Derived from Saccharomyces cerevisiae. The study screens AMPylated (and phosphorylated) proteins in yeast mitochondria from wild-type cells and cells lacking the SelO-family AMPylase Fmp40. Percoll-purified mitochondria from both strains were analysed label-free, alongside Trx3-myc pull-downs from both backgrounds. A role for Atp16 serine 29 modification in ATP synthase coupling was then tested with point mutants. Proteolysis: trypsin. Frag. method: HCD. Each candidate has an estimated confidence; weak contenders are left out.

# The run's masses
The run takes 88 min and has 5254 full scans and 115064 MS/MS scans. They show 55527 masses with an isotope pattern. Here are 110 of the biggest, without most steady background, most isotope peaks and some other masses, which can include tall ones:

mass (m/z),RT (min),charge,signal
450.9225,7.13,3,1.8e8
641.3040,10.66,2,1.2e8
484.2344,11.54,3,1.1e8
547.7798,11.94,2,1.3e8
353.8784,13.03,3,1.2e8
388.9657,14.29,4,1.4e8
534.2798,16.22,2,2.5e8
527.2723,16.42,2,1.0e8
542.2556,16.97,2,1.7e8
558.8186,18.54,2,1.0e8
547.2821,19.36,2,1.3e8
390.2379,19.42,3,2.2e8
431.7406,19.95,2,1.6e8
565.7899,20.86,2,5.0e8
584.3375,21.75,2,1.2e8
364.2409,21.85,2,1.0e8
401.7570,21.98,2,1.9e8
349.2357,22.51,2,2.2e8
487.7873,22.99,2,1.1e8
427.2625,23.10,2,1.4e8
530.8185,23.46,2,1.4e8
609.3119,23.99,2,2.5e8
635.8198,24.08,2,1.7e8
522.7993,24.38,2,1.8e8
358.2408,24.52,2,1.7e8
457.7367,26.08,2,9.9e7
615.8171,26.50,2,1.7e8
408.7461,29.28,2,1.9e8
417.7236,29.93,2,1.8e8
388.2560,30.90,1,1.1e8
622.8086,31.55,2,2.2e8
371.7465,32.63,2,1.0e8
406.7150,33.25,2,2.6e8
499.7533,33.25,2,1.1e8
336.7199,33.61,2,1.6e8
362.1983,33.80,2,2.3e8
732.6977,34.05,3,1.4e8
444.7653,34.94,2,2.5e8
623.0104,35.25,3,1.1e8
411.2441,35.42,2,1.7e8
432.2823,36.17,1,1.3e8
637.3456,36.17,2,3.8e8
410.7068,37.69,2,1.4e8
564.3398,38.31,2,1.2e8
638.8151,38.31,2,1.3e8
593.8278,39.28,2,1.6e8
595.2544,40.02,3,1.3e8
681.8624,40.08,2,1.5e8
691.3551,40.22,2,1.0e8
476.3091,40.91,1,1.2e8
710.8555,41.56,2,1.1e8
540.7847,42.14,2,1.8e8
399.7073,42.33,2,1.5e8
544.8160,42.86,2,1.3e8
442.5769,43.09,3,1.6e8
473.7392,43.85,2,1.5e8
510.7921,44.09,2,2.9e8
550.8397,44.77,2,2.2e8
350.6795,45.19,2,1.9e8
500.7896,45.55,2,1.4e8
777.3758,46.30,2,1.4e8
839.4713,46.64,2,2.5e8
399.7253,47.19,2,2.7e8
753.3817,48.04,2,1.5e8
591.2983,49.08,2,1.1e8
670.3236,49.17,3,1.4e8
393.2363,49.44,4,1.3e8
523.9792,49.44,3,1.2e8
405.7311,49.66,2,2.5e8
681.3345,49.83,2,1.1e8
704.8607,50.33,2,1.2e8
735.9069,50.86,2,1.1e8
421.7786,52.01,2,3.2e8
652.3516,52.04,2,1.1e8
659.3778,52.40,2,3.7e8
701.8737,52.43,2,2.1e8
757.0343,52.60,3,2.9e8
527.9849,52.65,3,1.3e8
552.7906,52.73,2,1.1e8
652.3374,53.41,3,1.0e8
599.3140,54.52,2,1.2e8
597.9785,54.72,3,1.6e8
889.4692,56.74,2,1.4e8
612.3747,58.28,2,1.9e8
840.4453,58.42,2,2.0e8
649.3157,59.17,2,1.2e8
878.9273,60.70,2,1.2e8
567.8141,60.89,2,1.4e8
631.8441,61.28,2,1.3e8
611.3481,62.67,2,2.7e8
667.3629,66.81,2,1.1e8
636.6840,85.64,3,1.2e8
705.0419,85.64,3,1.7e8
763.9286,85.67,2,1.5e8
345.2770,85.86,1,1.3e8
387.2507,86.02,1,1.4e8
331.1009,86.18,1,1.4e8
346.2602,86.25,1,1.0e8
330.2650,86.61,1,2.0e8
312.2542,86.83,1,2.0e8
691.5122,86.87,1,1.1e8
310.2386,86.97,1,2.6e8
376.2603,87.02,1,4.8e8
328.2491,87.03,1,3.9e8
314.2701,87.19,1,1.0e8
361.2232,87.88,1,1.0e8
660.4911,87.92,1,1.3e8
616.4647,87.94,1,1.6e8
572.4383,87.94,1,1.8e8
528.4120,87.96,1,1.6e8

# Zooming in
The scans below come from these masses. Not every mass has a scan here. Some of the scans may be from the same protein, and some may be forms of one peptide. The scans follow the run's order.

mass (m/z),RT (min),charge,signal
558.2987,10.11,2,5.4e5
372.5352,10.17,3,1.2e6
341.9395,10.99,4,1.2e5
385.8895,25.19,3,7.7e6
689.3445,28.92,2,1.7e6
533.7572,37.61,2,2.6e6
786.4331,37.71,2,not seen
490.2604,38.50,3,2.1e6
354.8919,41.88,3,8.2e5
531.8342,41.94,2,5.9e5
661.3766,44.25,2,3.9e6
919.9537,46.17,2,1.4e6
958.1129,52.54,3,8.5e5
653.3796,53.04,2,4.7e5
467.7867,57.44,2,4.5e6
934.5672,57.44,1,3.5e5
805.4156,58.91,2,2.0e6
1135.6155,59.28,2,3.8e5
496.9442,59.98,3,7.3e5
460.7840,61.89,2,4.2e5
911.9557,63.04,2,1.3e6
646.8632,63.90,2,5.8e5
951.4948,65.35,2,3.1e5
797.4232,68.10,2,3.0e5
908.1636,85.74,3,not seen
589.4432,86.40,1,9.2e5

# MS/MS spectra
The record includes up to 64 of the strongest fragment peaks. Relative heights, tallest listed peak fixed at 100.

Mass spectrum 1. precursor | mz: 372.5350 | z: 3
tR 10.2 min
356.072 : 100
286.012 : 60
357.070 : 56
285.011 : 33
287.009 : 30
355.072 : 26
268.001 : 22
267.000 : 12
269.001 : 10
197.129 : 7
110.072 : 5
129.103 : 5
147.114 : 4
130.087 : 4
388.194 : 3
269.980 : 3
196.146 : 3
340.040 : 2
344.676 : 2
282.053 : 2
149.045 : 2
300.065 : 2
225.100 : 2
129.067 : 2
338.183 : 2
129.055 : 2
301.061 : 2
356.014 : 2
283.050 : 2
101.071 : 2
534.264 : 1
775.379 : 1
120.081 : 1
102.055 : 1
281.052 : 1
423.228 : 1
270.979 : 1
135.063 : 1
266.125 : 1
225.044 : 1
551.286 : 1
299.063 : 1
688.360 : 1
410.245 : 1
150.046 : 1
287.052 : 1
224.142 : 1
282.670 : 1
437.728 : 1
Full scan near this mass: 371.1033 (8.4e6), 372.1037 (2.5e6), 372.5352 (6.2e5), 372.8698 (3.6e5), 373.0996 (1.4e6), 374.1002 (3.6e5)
Fragment matches: 147.114 y1+, 423.228 y3+, 551.286 y4+, 344.676 y5++, 775.379 y6+, 388.194 y6++, 437.728 y7++, 129.103 y1-H2O+, 130.087 y1-NH3+, 534.264 y4-NH3+, 224.142 b2-H2O+, 410.245 b4-H2O+, 338.183 b6-H2O++, 101.071 a1+, 102.055 imm E, 110.072 imm H, 120.081 imm F
Leading candidate: QIVSHQFEK (fairly confident, 90%)
Source protein: Dynamin-like GTPase MGM1, mitochondrial (MGM1, P32266)

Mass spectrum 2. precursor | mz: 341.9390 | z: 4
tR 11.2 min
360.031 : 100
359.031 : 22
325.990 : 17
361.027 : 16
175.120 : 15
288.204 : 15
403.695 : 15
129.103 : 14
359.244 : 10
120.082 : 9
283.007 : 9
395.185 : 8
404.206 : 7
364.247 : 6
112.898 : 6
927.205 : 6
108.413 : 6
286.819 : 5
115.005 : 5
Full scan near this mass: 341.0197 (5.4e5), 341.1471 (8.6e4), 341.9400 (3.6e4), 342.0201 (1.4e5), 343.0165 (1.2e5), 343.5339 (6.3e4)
Fragment matches: 175.120 y1+, 288.204 y2+, 359.244 y3+, 403.695 b7++, 395.185 b7-NH3++
Leading candidate: KAEQPHDLSAIR (fairly confident, 90%)
Source protein: UPF0651 protein YPL107W, mitochondrial (YPL107W, Q02873)

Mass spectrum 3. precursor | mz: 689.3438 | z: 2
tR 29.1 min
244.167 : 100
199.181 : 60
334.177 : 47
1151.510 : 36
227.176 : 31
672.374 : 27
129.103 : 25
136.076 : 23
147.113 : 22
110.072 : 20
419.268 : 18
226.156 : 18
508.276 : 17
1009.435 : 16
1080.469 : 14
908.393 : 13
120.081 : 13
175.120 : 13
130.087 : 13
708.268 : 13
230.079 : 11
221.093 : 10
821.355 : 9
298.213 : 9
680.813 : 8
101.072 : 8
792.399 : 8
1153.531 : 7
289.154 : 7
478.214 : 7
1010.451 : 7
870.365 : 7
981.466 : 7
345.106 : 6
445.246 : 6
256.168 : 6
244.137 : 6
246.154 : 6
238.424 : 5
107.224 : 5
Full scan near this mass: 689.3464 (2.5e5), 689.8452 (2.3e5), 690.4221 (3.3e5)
Fragment matches: 147.113 y1+, 478.214 y4+, 708.268 y6+, 821.355 y7+, 908.393 y8+, 1009.435 y9+, 1080.469 y10+, 1151.510 y11+, 227.176 b2+, 298.213 b3+, 129.103 y1-H2O+, 130.087 y1-NH3+, 199.181 a2+, 256.168 internal-IAA
Leading candidate: LIAATSLDDDESK (confident, 99%)
Source protein: Dynamin-like GTPase MGM1, mitochondrial (MGM1, P32266)

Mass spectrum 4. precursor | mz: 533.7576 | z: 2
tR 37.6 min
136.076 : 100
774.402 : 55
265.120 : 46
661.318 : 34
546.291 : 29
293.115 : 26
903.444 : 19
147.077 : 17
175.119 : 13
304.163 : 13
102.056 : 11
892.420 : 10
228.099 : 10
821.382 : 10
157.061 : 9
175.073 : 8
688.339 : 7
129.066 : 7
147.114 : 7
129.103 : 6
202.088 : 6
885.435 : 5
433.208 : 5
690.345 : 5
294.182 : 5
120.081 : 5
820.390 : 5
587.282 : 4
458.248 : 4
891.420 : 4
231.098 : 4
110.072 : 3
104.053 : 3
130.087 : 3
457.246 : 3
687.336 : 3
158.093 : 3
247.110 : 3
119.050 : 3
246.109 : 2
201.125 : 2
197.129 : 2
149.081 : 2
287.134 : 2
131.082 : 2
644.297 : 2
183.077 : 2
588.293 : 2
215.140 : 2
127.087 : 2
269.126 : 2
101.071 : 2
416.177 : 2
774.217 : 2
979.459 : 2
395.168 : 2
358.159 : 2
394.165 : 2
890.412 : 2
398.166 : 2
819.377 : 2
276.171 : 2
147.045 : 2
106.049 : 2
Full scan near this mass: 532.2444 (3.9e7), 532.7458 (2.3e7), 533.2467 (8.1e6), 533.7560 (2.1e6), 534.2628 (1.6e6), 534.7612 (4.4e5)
Fragment matches: 175.119 y1+, 304.163 y2+, 433.208 y3+, 546.291 y4+, 661.318 y5+, 774.402 y6+, 903.444 y7+, 293.115 b2+, 158.093 y1-NH3+, 287.134 y2-NH3+, 416.177 y3-NH3+, 644.297 y5-NH3+, 885.435 y7-H2O+, 265.120 a2+, 102.056 imm E, 136.076 imm Y
Leading candidate: YEIDLEER (confident, 99%)
Source protein: Dynamin-like GTPase MGM1, mitochondrial (MGM1, P32266)

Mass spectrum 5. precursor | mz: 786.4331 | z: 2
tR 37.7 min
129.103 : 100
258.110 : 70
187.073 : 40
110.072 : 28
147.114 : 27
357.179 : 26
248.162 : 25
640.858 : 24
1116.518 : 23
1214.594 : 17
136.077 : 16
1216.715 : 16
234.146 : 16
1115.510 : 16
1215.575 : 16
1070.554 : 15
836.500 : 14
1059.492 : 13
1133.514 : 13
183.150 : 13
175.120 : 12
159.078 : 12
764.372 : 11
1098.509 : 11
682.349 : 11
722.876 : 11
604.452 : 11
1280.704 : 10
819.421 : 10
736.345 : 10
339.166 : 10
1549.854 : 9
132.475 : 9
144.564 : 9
Fragment matches: 147.114 y1+, 248.162 y2+, 836.500 y8+, 1070.554 y10+, 1280.704 y12+, 640.858 y12++, 129.103 y1-H2O+, 136.077 imm Y
Leading candidate: KYPLSM[Oxidation]GYVGVITK (fairly confident, 90%)
Source protein: Dynamin-like GTPase MGM1, mitochondrial (MGM1, P32266)

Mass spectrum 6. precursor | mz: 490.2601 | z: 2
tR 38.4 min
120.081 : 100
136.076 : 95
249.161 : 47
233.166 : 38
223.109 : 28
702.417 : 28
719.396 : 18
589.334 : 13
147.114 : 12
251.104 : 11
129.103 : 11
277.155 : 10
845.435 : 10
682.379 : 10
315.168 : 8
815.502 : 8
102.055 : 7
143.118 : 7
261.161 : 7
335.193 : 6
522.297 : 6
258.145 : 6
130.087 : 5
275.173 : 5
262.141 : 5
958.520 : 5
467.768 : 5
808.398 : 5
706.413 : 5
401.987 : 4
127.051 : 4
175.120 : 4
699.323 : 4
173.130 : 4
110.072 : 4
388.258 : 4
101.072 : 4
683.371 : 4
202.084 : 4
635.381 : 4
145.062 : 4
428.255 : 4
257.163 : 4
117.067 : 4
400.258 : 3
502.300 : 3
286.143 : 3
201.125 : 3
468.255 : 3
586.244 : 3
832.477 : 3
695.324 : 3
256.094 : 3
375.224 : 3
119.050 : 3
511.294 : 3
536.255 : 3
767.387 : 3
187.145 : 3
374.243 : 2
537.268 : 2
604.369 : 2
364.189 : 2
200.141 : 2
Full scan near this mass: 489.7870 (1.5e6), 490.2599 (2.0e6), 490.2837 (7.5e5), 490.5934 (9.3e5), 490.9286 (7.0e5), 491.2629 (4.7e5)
Fragment matches: 147.114 y1+, 262.141 y2+, 375.224 y3+, 522.297 y4+, 635.381 y5+, 706.413 y6+, 145.062 b2+, 129.103 y1-H2O+, 130.087 y1-NH3+, 127.051 b2-H2O+, 256.094 b3-H2O+, 117.067 a2+, 102.055 imm E, 120.081 imm F
Leading candidate: GSEAIFLDK (confident, 99%)
Source protein: Dynamin-like GTPase MGM1, mitochondrial (MGM1, P32266)

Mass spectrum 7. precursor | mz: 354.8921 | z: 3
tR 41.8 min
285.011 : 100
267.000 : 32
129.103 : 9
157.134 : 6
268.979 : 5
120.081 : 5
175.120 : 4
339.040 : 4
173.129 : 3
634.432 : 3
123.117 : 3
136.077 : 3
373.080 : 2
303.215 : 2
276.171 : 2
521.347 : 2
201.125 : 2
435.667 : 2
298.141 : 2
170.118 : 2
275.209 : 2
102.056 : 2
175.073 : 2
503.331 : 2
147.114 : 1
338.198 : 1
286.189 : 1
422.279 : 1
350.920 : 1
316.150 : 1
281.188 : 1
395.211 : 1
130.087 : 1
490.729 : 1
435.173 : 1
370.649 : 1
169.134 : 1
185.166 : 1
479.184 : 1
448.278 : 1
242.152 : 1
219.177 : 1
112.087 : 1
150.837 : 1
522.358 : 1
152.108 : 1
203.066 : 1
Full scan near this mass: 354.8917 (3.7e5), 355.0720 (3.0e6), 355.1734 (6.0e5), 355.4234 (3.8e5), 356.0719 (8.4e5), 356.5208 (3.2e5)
Fragment matches: 147.114 y1+, 275.209 y2+, 422.279 y3+, 521.347 y4+, 634.432 y5+, 316.150 b3+, 129.103 y1-H2O+, 130.087 y1-NH3+, 298.141 b3-H2O+, 201.125 a2+, 120.081 imm F
Leading candidate: IDSILVFKK (fairly confident, 90%)
Source protein: Dynamin-like GTPase MGM1, mitochondrial (MGM1, P32266)

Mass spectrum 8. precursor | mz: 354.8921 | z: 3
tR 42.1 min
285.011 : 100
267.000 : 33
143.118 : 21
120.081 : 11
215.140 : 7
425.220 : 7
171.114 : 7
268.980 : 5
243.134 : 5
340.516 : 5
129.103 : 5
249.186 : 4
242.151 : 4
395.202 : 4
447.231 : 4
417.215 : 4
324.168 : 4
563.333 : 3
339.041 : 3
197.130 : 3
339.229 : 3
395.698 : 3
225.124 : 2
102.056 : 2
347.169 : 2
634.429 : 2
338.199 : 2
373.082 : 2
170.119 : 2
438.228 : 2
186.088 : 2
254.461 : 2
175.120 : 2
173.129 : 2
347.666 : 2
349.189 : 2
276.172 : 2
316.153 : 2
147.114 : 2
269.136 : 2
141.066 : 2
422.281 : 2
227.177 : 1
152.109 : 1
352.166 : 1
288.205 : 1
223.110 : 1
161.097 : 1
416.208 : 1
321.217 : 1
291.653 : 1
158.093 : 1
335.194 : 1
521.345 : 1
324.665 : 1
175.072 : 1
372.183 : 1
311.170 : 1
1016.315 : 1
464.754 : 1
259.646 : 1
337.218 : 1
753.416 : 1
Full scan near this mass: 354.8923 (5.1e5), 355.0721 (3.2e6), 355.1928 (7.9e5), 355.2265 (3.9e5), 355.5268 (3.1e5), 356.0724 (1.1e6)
Same precursor as scan 7 and at about the same time. Recurring here: that scan's b3+, y1+, y3+, y4+ and y5+.
Fragment matches: 147.114 y1+, 422.281 y3+, 521.345 y4+, 634.429 y5+, 316.153 b3+, 129.103 y1-H2O+, 120.081 imm F
Leading candidate: IDSILVFKK (fairly confident, 90%)
Source protein: Dynamin-like GTPase MGM1, mitochondrial (MGM1, P32266)

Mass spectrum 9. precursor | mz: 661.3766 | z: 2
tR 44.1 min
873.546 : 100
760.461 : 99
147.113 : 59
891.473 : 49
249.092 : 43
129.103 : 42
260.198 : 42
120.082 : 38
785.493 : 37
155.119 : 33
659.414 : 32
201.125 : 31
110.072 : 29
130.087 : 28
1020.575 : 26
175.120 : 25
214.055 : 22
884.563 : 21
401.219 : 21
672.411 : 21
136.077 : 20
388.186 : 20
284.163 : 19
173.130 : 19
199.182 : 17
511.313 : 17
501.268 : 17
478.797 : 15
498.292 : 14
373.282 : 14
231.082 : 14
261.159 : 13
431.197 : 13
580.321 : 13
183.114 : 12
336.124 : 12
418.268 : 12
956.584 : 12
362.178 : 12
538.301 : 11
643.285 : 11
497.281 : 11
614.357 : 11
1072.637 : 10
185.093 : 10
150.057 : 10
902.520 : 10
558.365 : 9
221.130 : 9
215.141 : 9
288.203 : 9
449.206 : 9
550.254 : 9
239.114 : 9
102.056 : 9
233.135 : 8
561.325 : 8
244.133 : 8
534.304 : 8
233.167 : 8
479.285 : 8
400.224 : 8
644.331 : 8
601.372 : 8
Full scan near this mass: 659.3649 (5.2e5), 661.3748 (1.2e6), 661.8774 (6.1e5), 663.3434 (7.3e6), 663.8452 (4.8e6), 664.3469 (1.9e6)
Fragment matches: 147.113 y1+, 260.198 y2+, 373.282 y3+, 558.365 y5+, 659.414 y6+, 760.461 y7+, 873.546 y8+, 1020.575 y9+, 561.325 y10++, 201.125 b2+, 449.206 b4+, 129.103 y1-H2O+, 130.087 y1-NH3+, 956.584 y9-CH4SO+, 183.114 b2-H2O+, 284.163 b3-H2O+, 431.197 b4-H2O+, 498.292 b5-CH4SO+, 173.130 a2+, 336.124 internal-STM[Oxidation], 362.178 internal-TM[Oxidation]L, 388.186 internal-TTNA, 400.224 internal-TNAI
Leading candidate: LSTM[Oxidation]LTTNAILK (confident, 99%)
Source protein: Dynamin-like GTPase MGM1, mitochondrial (MGM1, P32266)

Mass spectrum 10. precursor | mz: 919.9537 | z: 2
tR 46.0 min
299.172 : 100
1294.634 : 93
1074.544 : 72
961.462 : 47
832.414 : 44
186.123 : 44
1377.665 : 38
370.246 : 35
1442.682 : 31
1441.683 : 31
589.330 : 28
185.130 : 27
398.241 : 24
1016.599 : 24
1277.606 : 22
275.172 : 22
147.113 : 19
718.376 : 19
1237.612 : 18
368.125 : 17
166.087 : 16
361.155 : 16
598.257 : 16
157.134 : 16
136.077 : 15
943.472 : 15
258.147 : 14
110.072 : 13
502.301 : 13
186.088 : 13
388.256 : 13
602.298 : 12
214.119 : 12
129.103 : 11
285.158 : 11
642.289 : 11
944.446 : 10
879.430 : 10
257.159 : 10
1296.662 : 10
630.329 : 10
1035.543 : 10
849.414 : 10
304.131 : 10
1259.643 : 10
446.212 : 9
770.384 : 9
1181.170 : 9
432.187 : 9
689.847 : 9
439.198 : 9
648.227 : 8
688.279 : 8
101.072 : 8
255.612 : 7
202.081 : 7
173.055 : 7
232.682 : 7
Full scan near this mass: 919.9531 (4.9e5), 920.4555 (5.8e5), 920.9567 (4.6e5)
Fragment matches: 147.113 y1+, 275.172 y2+, 388.256 y3+, 502.301 y4+, 589.330 y5+, 718.376 y6+, 832.414 y7+, 961.462 y8+, 1074.544 y9+, 1237.612 y10+, 1294.634 y11+, 1441.683 y12+, 185.130 b2+, 299.172 b3+, 398.241 b4+, 602.298 b6+, 129.103 y1-H2O+, 257.159 y2-H2O+, 258.147 y2-NH3+, 370.246 y3-H2O+, 944.446 y8-NH3+, 1277.606 y11-NH3+, 1377.665 y12-CH4SO+, 157.134 a2+, 186.088 internal-AN, 186.123 internal-NV-CO, 202.081 internal-SN, 214.119 internal-NV, 285.158 internal-ANV, 304.131 internal-VM[Oxidation]G, 361.155 internal-NVM[Oxidation], 368.125 internal-M[Oxidation]GY, 101.072 imm Q, 136.077 imm Y, 1442.682 y12+ 13C
Leading candidate: LANVM[Oxidation]GYLENESNLQK (confident, 99%)
Source protein: Dynamin-like GTPase MGM1, mitochondrial (MGM1, P32266)

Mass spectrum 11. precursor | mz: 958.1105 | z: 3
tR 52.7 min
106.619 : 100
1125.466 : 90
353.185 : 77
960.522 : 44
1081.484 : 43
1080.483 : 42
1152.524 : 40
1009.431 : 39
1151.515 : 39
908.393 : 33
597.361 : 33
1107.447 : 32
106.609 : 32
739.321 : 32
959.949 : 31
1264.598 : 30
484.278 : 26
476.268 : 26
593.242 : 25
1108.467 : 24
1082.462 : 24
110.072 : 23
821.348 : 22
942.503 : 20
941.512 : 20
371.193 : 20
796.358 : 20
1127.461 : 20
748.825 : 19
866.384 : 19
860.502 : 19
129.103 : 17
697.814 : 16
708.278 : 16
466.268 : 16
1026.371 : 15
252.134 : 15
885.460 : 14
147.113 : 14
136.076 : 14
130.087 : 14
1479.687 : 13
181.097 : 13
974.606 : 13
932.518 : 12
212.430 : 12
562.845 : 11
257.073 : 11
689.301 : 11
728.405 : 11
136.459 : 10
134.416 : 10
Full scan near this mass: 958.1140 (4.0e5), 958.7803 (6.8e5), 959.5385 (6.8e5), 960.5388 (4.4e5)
Relative to scan 3, the neutral mass is about 1494.64 Da heavier. Shared peaks include that scan's y1+, y6+, y7+, y8+, y9+, y10+ and y11+.
Fragment matches: 147.113 y1+, 593.242 y5+, 708.278 y6+, 821.348 y7+, 908.393 y8+, 1009.431 y9+, 1080.483 y10+, 1151.515 y11+, 1264.598 y12+, 1026.371 b11+, 1125.466 b12+, 697.814 b15++, 129.103 y1-H2O+, 130.087 y1-NH3+, 1107.447 b12-H2O+, 689.301 b15-NH3++, 739.321 b16-H2O++, 796.358 b17-NH3++, 371.193 internal-PTAT, 484.278 internal-PTATL, 597.361 internal-PTATLI, 110.072 imm H, 1081.484 y10+ 13C, 1152.524 y11+ 13C
Leading candidate: SQDGGHGNDGTVPTATLIAATSLDDDESK (fairly confident, 90%)
Source protein: Dynamin-like GTPase MGM1, mitochondrial (MGM1, P32266)

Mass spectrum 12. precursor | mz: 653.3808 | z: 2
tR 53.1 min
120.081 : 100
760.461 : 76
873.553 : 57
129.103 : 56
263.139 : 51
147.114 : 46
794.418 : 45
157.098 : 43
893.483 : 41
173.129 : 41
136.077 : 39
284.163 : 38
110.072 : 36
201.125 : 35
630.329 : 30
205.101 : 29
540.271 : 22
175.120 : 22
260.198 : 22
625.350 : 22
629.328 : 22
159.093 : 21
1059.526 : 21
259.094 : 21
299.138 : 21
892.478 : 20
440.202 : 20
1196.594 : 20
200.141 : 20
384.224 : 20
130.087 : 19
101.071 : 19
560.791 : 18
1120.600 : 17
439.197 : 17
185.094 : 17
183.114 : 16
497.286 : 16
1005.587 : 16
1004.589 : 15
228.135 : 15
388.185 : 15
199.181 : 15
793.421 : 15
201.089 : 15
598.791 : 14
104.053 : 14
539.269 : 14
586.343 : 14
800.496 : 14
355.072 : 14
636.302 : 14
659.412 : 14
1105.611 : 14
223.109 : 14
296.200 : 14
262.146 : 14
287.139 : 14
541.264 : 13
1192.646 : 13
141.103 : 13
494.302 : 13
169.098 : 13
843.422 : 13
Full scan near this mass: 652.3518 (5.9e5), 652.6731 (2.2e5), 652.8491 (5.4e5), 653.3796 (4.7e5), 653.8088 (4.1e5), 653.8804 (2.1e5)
Against scan 9, this peptide measures about 15.99 Da lighter. Shared peaks include scan 9's b2+, y1+, y2+, y6+, y7+ and y8+. Shifted by that mass: scan 9's y9+ to 1004.589.
Fragment matches: 147.114 y1+, 260.198 y2+, 659.412 y6+, 760.461 y7+, 873.553 y8+, 1004.589 y9+, 201.125 b2+, 129.103 y1-H2O+, 130.087 y1-NH3+, 183.114 b2-H2O+, 284.163 b3-H2O+, 173.129 a2+, 287.139 internal-TNA, 388.185 internal-TTNA, 104.053 imm M, 1005.587 y9+ 13C
Leading candidate: LSTMLTTNAILK (confident, 99%)
Source protein: Dynamin-like GTPase MGM1, mitochondrial (MGM1, P32266)

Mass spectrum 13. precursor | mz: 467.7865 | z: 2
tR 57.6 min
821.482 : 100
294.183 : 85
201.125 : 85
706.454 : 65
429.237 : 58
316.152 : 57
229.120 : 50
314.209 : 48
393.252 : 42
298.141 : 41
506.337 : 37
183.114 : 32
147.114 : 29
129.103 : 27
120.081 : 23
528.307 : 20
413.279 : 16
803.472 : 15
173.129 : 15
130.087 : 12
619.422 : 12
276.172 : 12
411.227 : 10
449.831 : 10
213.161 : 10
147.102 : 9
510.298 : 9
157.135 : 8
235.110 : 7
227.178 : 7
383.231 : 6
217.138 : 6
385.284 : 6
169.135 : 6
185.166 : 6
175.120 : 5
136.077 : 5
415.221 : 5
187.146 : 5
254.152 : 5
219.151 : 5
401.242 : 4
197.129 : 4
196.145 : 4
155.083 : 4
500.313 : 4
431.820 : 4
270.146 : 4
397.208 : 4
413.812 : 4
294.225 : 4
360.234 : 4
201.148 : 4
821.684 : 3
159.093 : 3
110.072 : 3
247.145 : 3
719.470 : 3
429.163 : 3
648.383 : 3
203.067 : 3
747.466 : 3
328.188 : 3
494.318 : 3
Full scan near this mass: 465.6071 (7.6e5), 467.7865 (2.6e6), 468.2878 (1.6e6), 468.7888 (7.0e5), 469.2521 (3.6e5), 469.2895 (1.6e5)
Against scan 7, this peptide measures about 128.10 Da lighter. Recurring here: scan 7's b3+ and y1+. Moved by the same mass: scan 7's y3+ to 294.183 (y2+ here), y4+ to 393.252 (y3+ here), y5+ to 506.337 (y4+ here).
Fragment matches: 147.114 y1+, 294.183 y2+, 393.252 y3+, 506.337 y4+, 619.422 y5+, 706.454 y6+, 821.482 y7+, 229.120 b2+, 316.152 b3+, 429.237 b4+, 129.103 y1-H2O+, 130.087 y1-NH3+, 276.172 y2-H2O+, 803.472 y7-H2O+, 298.141 b3-H2O+, 411.227 b4-H2O+, 201.125 a2+, 401.242 a4+, 185.166 internal-LV-CO, 203.067 internal-DS, 213.161 internal-LV, 219.151 internal-VF-CO, 227.178 internal-IL, 247.145 internal-VF, 314.209 internal-SIL, 413.279 internal-SILV, 120.081 imm F
Leading candidate: IDSILVFK (confident, 99%)
Source protein: Dynamin-like GTPase MGM1, mitochondrial (MGM1, P32266)

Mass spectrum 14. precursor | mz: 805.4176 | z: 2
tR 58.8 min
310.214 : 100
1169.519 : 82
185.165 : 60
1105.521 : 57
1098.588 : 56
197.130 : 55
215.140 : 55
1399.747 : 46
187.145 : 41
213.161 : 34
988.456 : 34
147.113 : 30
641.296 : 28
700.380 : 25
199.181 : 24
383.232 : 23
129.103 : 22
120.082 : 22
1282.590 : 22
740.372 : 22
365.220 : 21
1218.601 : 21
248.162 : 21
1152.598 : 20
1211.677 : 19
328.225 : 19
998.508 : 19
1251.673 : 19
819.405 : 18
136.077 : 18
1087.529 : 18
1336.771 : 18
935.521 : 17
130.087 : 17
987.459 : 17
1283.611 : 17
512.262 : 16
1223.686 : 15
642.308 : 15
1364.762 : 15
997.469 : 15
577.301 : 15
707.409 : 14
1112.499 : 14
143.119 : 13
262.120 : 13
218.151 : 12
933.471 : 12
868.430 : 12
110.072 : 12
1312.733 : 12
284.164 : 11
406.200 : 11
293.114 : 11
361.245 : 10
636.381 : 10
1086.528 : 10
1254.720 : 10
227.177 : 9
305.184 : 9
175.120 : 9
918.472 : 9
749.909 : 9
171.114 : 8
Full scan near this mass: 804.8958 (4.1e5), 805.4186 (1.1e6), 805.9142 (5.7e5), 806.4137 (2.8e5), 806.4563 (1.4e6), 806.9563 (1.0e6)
Fragment matches: 147.113 y1+, 218.151 y2+, 365.220 y3+, 512.262 y4+, 641.296 y5+, 740.372 y6+, 868.430 y7+, 997.469 y8+, 1112.499 y9+, 1169.519 y10+, 1282.590 y11+, 215.140 b2+, 328.225 b3+, 1098.588 b10+, 129.103 y1-H2O+, 130.087 y1-NH3+, 577.301 y5-CH4SO+, 933.471 y8-CH4SO+, 1105.521 y10-CH4SO+, 1218.601 y11-CH4SO+, 197.130 b2-H2O+, 310.214 b3-H2O+, 187.145 a2+, 143.119 internal-LG-CO, 171.114 internal-LG, 199.181 internal-LL-CO, 227.177 internal-LL, 120.082 imm F
Leading candidate: LTLLGDEQVEM[Oxidation]FAK (confident, 99%)
Source protein: Dynamin-like GTPase MGM1, mitochondrial (MGM1, P32266)

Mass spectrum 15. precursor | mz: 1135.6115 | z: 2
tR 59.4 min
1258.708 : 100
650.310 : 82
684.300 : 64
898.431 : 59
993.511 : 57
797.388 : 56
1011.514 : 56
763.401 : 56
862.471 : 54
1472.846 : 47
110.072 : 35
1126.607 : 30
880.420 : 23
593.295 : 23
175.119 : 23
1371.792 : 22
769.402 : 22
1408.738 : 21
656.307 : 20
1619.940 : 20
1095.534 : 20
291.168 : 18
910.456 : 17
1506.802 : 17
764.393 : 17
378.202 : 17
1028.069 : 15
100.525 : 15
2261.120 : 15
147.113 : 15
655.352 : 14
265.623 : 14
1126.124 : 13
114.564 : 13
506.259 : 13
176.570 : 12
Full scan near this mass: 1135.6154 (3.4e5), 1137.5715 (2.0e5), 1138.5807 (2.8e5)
Fragment matches: 147.113 y1+, 291.168 y3+, 378.202 y4+, 506.259 y5+, 593.295 y6+, 650.310 y7+, 763.401 y8+, 862.471 y9+, 1258.708 y13+, 1371.792 y14+, 1472.846 y15+, 1028.069 y21++, 684.300 b7+, 797.388 b8+, 898.431 b9+, 1011.514 b10+, 1506.802 b15+, 1619.940 b16+, 880.420 b9-H2O+, 993.511 b10-H2O+, 656.307 a7+, 1126.124 prec-H2O++, 1126.607 prec-NH3++, 110.072 imm H
Leading candidate: VDSSSAHLTLPSIVVIGSQSSGK as its M+1 isotope (confident, 99%)
Source protein: Dynamin-like GTPase MGM1, mitochondrial (MGM1, P32266)

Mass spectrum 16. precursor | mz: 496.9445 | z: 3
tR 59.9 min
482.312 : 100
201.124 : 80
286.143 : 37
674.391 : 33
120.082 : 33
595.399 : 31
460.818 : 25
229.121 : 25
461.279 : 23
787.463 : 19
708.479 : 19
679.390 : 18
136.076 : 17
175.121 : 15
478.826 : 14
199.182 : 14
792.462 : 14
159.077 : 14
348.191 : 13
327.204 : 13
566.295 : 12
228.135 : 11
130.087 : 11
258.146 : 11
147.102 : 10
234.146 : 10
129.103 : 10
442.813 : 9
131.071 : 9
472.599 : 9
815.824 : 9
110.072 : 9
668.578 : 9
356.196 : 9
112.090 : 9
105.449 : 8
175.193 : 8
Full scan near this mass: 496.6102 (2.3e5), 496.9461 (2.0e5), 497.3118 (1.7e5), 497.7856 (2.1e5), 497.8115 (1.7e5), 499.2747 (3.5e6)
Fragment matches: 234.146 y2+, 348.191 y3+, 461.279 y4+, 674.391 y6+, 787.463 y7+, 229.121 b2+, 129.103 y1-H2O+, 130.087 y1-NH3+, 201.124 a2+, 327.204 internal-INV
Leading candidate: DLVSNTAINVLNSK as its M+1 isotope (fairly confident, 90%)
Source protein: Dynamin-like GTPase MGM1, mitochondrial (MGM1, P32266)

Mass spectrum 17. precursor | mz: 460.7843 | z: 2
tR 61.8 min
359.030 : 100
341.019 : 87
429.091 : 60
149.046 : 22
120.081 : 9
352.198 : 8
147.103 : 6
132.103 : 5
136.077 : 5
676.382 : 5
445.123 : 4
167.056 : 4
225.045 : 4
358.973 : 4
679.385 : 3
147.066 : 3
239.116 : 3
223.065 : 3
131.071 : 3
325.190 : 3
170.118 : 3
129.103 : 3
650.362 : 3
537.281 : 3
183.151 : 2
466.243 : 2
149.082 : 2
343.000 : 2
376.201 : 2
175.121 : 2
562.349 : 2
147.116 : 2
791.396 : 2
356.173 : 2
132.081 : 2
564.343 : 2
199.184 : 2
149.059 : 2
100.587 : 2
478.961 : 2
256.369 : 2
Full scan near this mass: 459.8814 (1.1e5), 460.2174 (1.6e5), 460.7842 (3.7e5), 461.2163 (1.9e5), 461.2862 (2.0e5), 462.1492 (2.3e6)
Fragment matches: 132.103 y1+, 239.116 b2+, 352.198 b3+, 676.382 b6+
Leading candidate: THLPLNLI (fairly confident, 90%)
Source protein: MIOREX complex component 5 (MRX5, P47007)

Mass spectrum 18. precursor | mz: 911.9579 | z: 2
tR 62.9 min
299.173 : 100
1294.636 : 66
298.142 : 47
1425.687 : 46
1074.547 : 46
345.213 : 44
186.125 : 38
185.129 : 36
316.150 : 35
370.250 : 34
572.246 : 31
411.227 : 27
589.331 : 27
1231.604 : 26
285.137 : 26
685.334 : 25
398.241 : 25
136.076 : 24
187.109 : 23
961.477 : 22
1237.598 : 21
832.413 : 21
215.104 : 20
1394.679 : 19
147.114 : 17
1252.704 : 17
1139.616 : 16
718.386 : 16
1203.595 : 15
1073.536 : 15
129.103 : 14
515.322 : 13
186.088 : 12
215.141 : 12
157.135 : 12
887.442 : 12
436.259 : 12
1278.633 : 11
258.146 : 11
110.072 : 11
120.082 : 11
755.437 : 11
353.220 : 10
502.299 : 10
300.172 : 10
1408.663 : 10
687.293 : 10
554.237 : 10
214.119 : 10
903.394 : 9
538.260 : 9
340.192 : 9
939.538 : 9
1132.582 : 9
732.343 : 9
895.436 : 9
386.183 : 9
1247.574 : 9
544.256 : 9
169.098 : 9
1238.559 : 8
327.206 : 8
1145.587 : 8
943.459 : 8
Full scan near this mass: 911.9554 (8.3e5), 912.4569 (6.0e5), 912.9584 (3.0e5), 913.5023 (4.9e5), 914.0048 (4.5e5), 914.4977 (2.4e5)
Compared with scan 10, the neutral mass is about 15.99 Da lighter. The peaks in common include that scan's y4+, y5+, y6+, y7+, y8+, y9+, y10+ and y11+. Shifted by that mass: scan 10's y12+ to 1425.687.
Fragment matches: 147.114 y1+, 502.299 y4+, 589.331 y5+, 718.386 y6+, 832.413 y7+, 961.477 y8+, 1074.547 y9+, 1237.598 y10+, 1294.636 y11+, 1425.687 y12+, 185.129 b2+, 299.173 b3+, 398.241 b4+, 129.103 y1-H2O+, 258.146 y2-NH3+, 370.250 y3-H2O+, 943.459 y8-H2O+, 1408.663 y12-NH3+, 732.343 b7-NH3+, 157.135 a2+, 186.088 internal-AN, 186.125 internal-NV-CO, 214.119 internal-NV, 136.076 imm Y
Leading candidate: LANVMGYLENESNLQK (confident, 99%)
Source protein: Dynamin-like GTPase MGM1, mitochondrial (MGM1, P32266)

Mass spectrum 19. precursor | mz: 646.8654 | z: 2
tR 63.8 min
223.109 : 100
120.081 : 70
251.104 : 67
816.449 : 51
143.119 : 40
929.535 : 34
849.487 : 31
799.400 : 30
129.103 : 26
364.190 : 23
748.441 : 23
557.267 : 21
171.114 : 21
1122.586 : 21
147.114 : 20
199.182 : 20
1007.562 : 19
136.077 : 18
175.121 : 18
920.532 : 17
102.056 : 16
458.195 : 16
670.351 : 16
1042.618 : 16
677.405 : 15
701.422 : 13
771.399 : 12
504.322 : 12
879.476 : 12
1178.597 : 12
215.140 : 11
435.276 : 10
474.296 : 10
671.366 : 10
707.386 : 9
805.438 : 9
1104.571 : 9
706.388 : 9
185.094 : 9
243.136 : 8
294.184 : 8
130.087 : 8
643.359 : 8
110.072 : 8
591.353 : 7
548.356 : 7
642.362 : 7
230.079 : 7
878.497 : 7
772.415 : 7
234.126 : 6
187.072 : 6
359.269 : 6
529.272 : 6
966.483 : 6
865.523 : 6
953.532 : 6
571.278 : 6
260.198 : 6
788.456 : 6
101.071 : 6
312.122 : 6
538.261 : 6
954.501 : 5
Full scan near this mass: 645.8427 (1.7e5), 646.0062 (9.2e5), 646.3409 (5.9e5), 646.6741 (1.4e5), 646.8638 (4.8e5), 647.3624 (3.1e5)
Fragment matches: 147.114 y1+, 260.198 y2+, 359.269 y3+, 474.296 y4+, 701.422 y6+, 816.449 y7+, 929.535 y8+, 1042.618 y9+, 251.104 b2+, 364.190 b3+, 129.103 y1-H2O+, 130.087 y1-NH3+, 223.109 a2+, 136.077 imm Y
Leading candidate: SYLLN[Deamidated]NIDVLK (fairly confident, 90%)
Source protein: Dynamin-like GTPase MGM1, mitochondrial (MGM1, P32266)

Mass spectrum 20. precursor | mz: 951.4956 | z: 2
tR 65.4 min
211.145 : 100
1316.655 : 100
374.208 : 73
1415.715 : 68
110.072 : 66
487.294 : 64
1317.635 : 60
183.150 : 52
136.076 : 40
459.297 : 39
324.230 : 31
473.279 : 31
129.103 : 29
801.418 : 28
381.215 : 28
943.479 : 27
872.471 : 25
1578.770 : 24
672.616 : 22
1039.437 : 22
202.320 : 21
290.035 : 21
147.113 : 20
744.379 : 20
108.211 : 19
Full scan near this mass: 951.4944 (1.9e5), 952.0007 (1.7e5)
Fragment matches: 147.113 y1+, 381.215 y3+, 801.418 y7+, 1415.715 y15+, 1578.770 y16+, 211.145 b2+, 324.230 b3+, 487.294 b4+, 129.103 y1-H2O+, 183.150 a2+, 459.297 a4+, 374.208 internal-PIY, 473.279 internal-PIYV, 136.076 imm Y
Leading candidate: LPIYVGGGMAAAGSYIAYK (confident, 99%)
Source protein: Dynamin-like GTPase MGM1, mitochondrial (MGM1, P32266)

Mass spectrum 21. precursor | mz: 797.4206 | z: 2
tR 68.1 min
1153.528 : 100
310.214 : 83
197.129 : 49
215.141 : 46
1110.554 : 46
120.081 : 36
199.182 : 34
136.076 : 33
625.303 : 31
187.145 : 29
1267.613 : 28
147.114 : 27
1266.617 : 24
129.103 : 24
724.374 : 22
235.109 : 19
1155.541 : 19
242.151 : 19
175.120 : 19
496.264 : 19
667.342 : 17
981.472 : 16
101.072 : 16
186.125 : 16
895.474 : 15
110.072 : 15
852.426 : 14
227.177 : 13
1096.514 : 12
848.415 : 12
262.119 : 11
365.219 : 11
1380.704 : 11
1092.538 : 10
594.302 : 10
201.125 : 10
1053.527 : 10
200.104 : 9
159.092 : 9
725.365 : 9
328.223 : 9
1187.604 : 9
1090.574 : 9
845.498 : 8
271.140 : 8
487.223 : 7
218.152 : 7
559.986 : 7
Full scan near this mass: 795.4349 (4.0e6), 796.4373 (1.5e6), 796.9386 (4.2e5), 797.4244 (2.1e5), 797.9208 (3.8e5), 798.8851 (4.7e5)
Against scan 14, this peptide measures about 15.99 Da lighter. The peaks in common include that scan's b2+, b3+, y1+, y2+ and y3+. Shifted by that mass: that scan's y4+ to 496.264, y5+ to 625.303, y6+ to 724.374, y7+ to 852.426, y8+ to 981.472.
Fragment matches: 147.114 y1+, 218.152 y2+, 365.219 y3+, 496.264 y4+, 625.303 y5+, 724.374 y6+, 852.426 y7+, 981.472 y8+, 1096.514 y9+, 1153.528 y10+, 1266.617 y11+, 215.141 b2+, 328.223 b3+, 129.103 y1-H2O+, 201.125 y2-NH3+, 197.129 b2-H2O+, 310.214 b3-H2O+, 187.145 a2+, 199.182 internal-LL-CO, 227.177 internal-LL, 101.072 imm Q, 120.081 imm F, 1267.613 y11+ 13C
Leading candidate: LTLLGDEQVEMFAK (confident, 99%)
Source protein: Dynamin-like GTPase MGM1, mitochondrial (MGM1, P32266)

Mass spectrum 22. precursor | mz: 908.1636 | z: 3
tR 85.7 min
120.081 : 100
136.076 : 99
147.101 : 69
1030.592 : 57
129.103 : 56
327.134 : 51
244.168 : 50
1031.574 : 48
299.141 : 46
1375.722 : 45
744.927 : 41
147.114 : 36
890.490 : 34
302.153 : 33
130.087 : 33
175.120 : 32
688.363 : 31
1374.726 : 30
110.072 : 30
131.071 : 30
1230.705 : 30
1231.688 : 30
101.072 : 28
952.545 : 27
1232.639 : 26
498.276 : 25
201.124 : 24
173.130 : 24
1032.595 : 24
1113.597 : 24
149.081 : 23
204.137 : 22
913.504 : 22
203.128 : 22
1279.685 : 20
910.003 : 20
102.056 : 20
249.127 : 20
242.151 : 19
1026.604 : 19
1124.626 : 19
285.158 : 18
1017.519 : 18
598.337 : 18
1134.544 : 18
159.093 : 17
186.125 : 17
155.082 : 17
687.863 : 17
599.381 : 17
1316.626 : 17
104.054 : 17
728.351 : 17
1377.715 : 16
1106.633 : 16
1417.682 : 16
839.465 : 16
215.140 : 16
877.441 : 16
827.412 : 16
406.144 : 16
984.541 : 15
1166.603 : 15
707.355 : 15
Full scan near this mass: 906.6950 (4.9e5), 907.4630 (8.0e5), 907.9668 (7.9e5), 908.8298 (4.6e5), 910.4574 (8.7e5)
Fragment matches: 147.114 y1+, 599.381 y5+, 913.504 y8+, 984.541 y9+, 1113.597 y10+, 839.465 b8+, 952.545 b9+, 1106.633 b11+, 129.103 y1-H2O+, 130.087 y1-NH3+, 1031.574 b10-H2O+, 101.072 imm Q, 102.056 imm E, 136.076 imm Y
Leading candidate: VPDLSLVDLPGYIQVEAADQPIELK (fairly confident, 90%)
Source protein: Dynamin-like GTPase MGM1, mitochondrial (MGM1, P32266)

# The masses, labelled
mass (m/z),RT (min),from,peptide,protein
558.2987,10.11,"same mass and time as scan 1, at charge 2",QIVSHQFEK,MGM1
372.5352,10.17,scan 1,QIVSHQFEK,MGM1
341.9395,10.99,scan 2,KAEQPHDLSAIR,YPL107W
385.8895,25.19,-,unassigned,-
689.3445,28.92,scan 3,LIAATSLDDDESK,MGM1
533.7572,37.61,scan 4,YEIDLEER,MGM1
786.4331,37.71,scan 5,KYPLSM[Oxidation]GYVGVITK,MGM1
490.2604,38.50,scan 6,GSEAIFLDK,MGM1
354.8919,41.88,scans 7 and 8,IDSILVFKK,MGM1
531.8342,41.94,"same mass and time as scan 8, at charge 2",IDSILVFKK,MGM1
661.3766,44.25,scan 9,LSTM[Oxidation]LTTNAILK,MGM1
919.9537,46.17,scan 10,LANVM[Oxidation]GYLENESNLQK,MGM1
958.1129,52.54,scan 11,SQDGGHGNDGTVPTATLIAATSLDDDESK,MGM1
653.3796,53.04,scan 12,LSTMLTTNAILK,MGM1
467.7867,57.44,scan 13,IDSILVFK,MGM1
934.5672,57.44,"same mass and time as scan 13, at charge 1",IDSILVFK,MGM1
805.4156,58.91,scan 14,LTLLGDEQVEM[Oxidation]FAK,MGM1
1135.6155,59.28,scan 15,VDSSSAHLTLPSIVVIGSQSSGK as its M+1 isotope,MGM1
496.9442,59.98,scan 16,DLVSNTAINVLNSK as its M+1 isotope,MGM1
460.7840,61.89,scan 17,THLPLNLI,MRX5
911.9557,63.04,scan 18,LANVMGYLENESNLQK,MGM1
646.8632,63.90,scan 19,SYLLN[Deamidated]NIDVLK,MGM1
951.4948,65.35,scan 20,LPIYVGGGMAAAGSYIAYK,MGM1
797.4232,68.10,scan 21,LTLLGDEQVEMFAK,MGM1
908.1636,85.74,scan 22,VPDLSLVDLPGYIQVEAADQPIELK,MGM1
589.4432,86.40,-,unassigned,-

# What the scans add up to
- Scans 1, 3, 4, 5, 6, 7, 8, 9, 10, 11, 12, 13, 14, 15, 16, 18, 19, 20, 21 and 22: 16 peptides of Dynamin-like GTPase MGM1, mitochondrial (MGM1, P32266). These scans cover residues 73-91, 126-154, 201-223, 310-334, 403-416, 460-468, 535-545, 622-633, 652-665, 682-689, 725-740, 753-761, 826-839 and 864-872 of its 881 residues.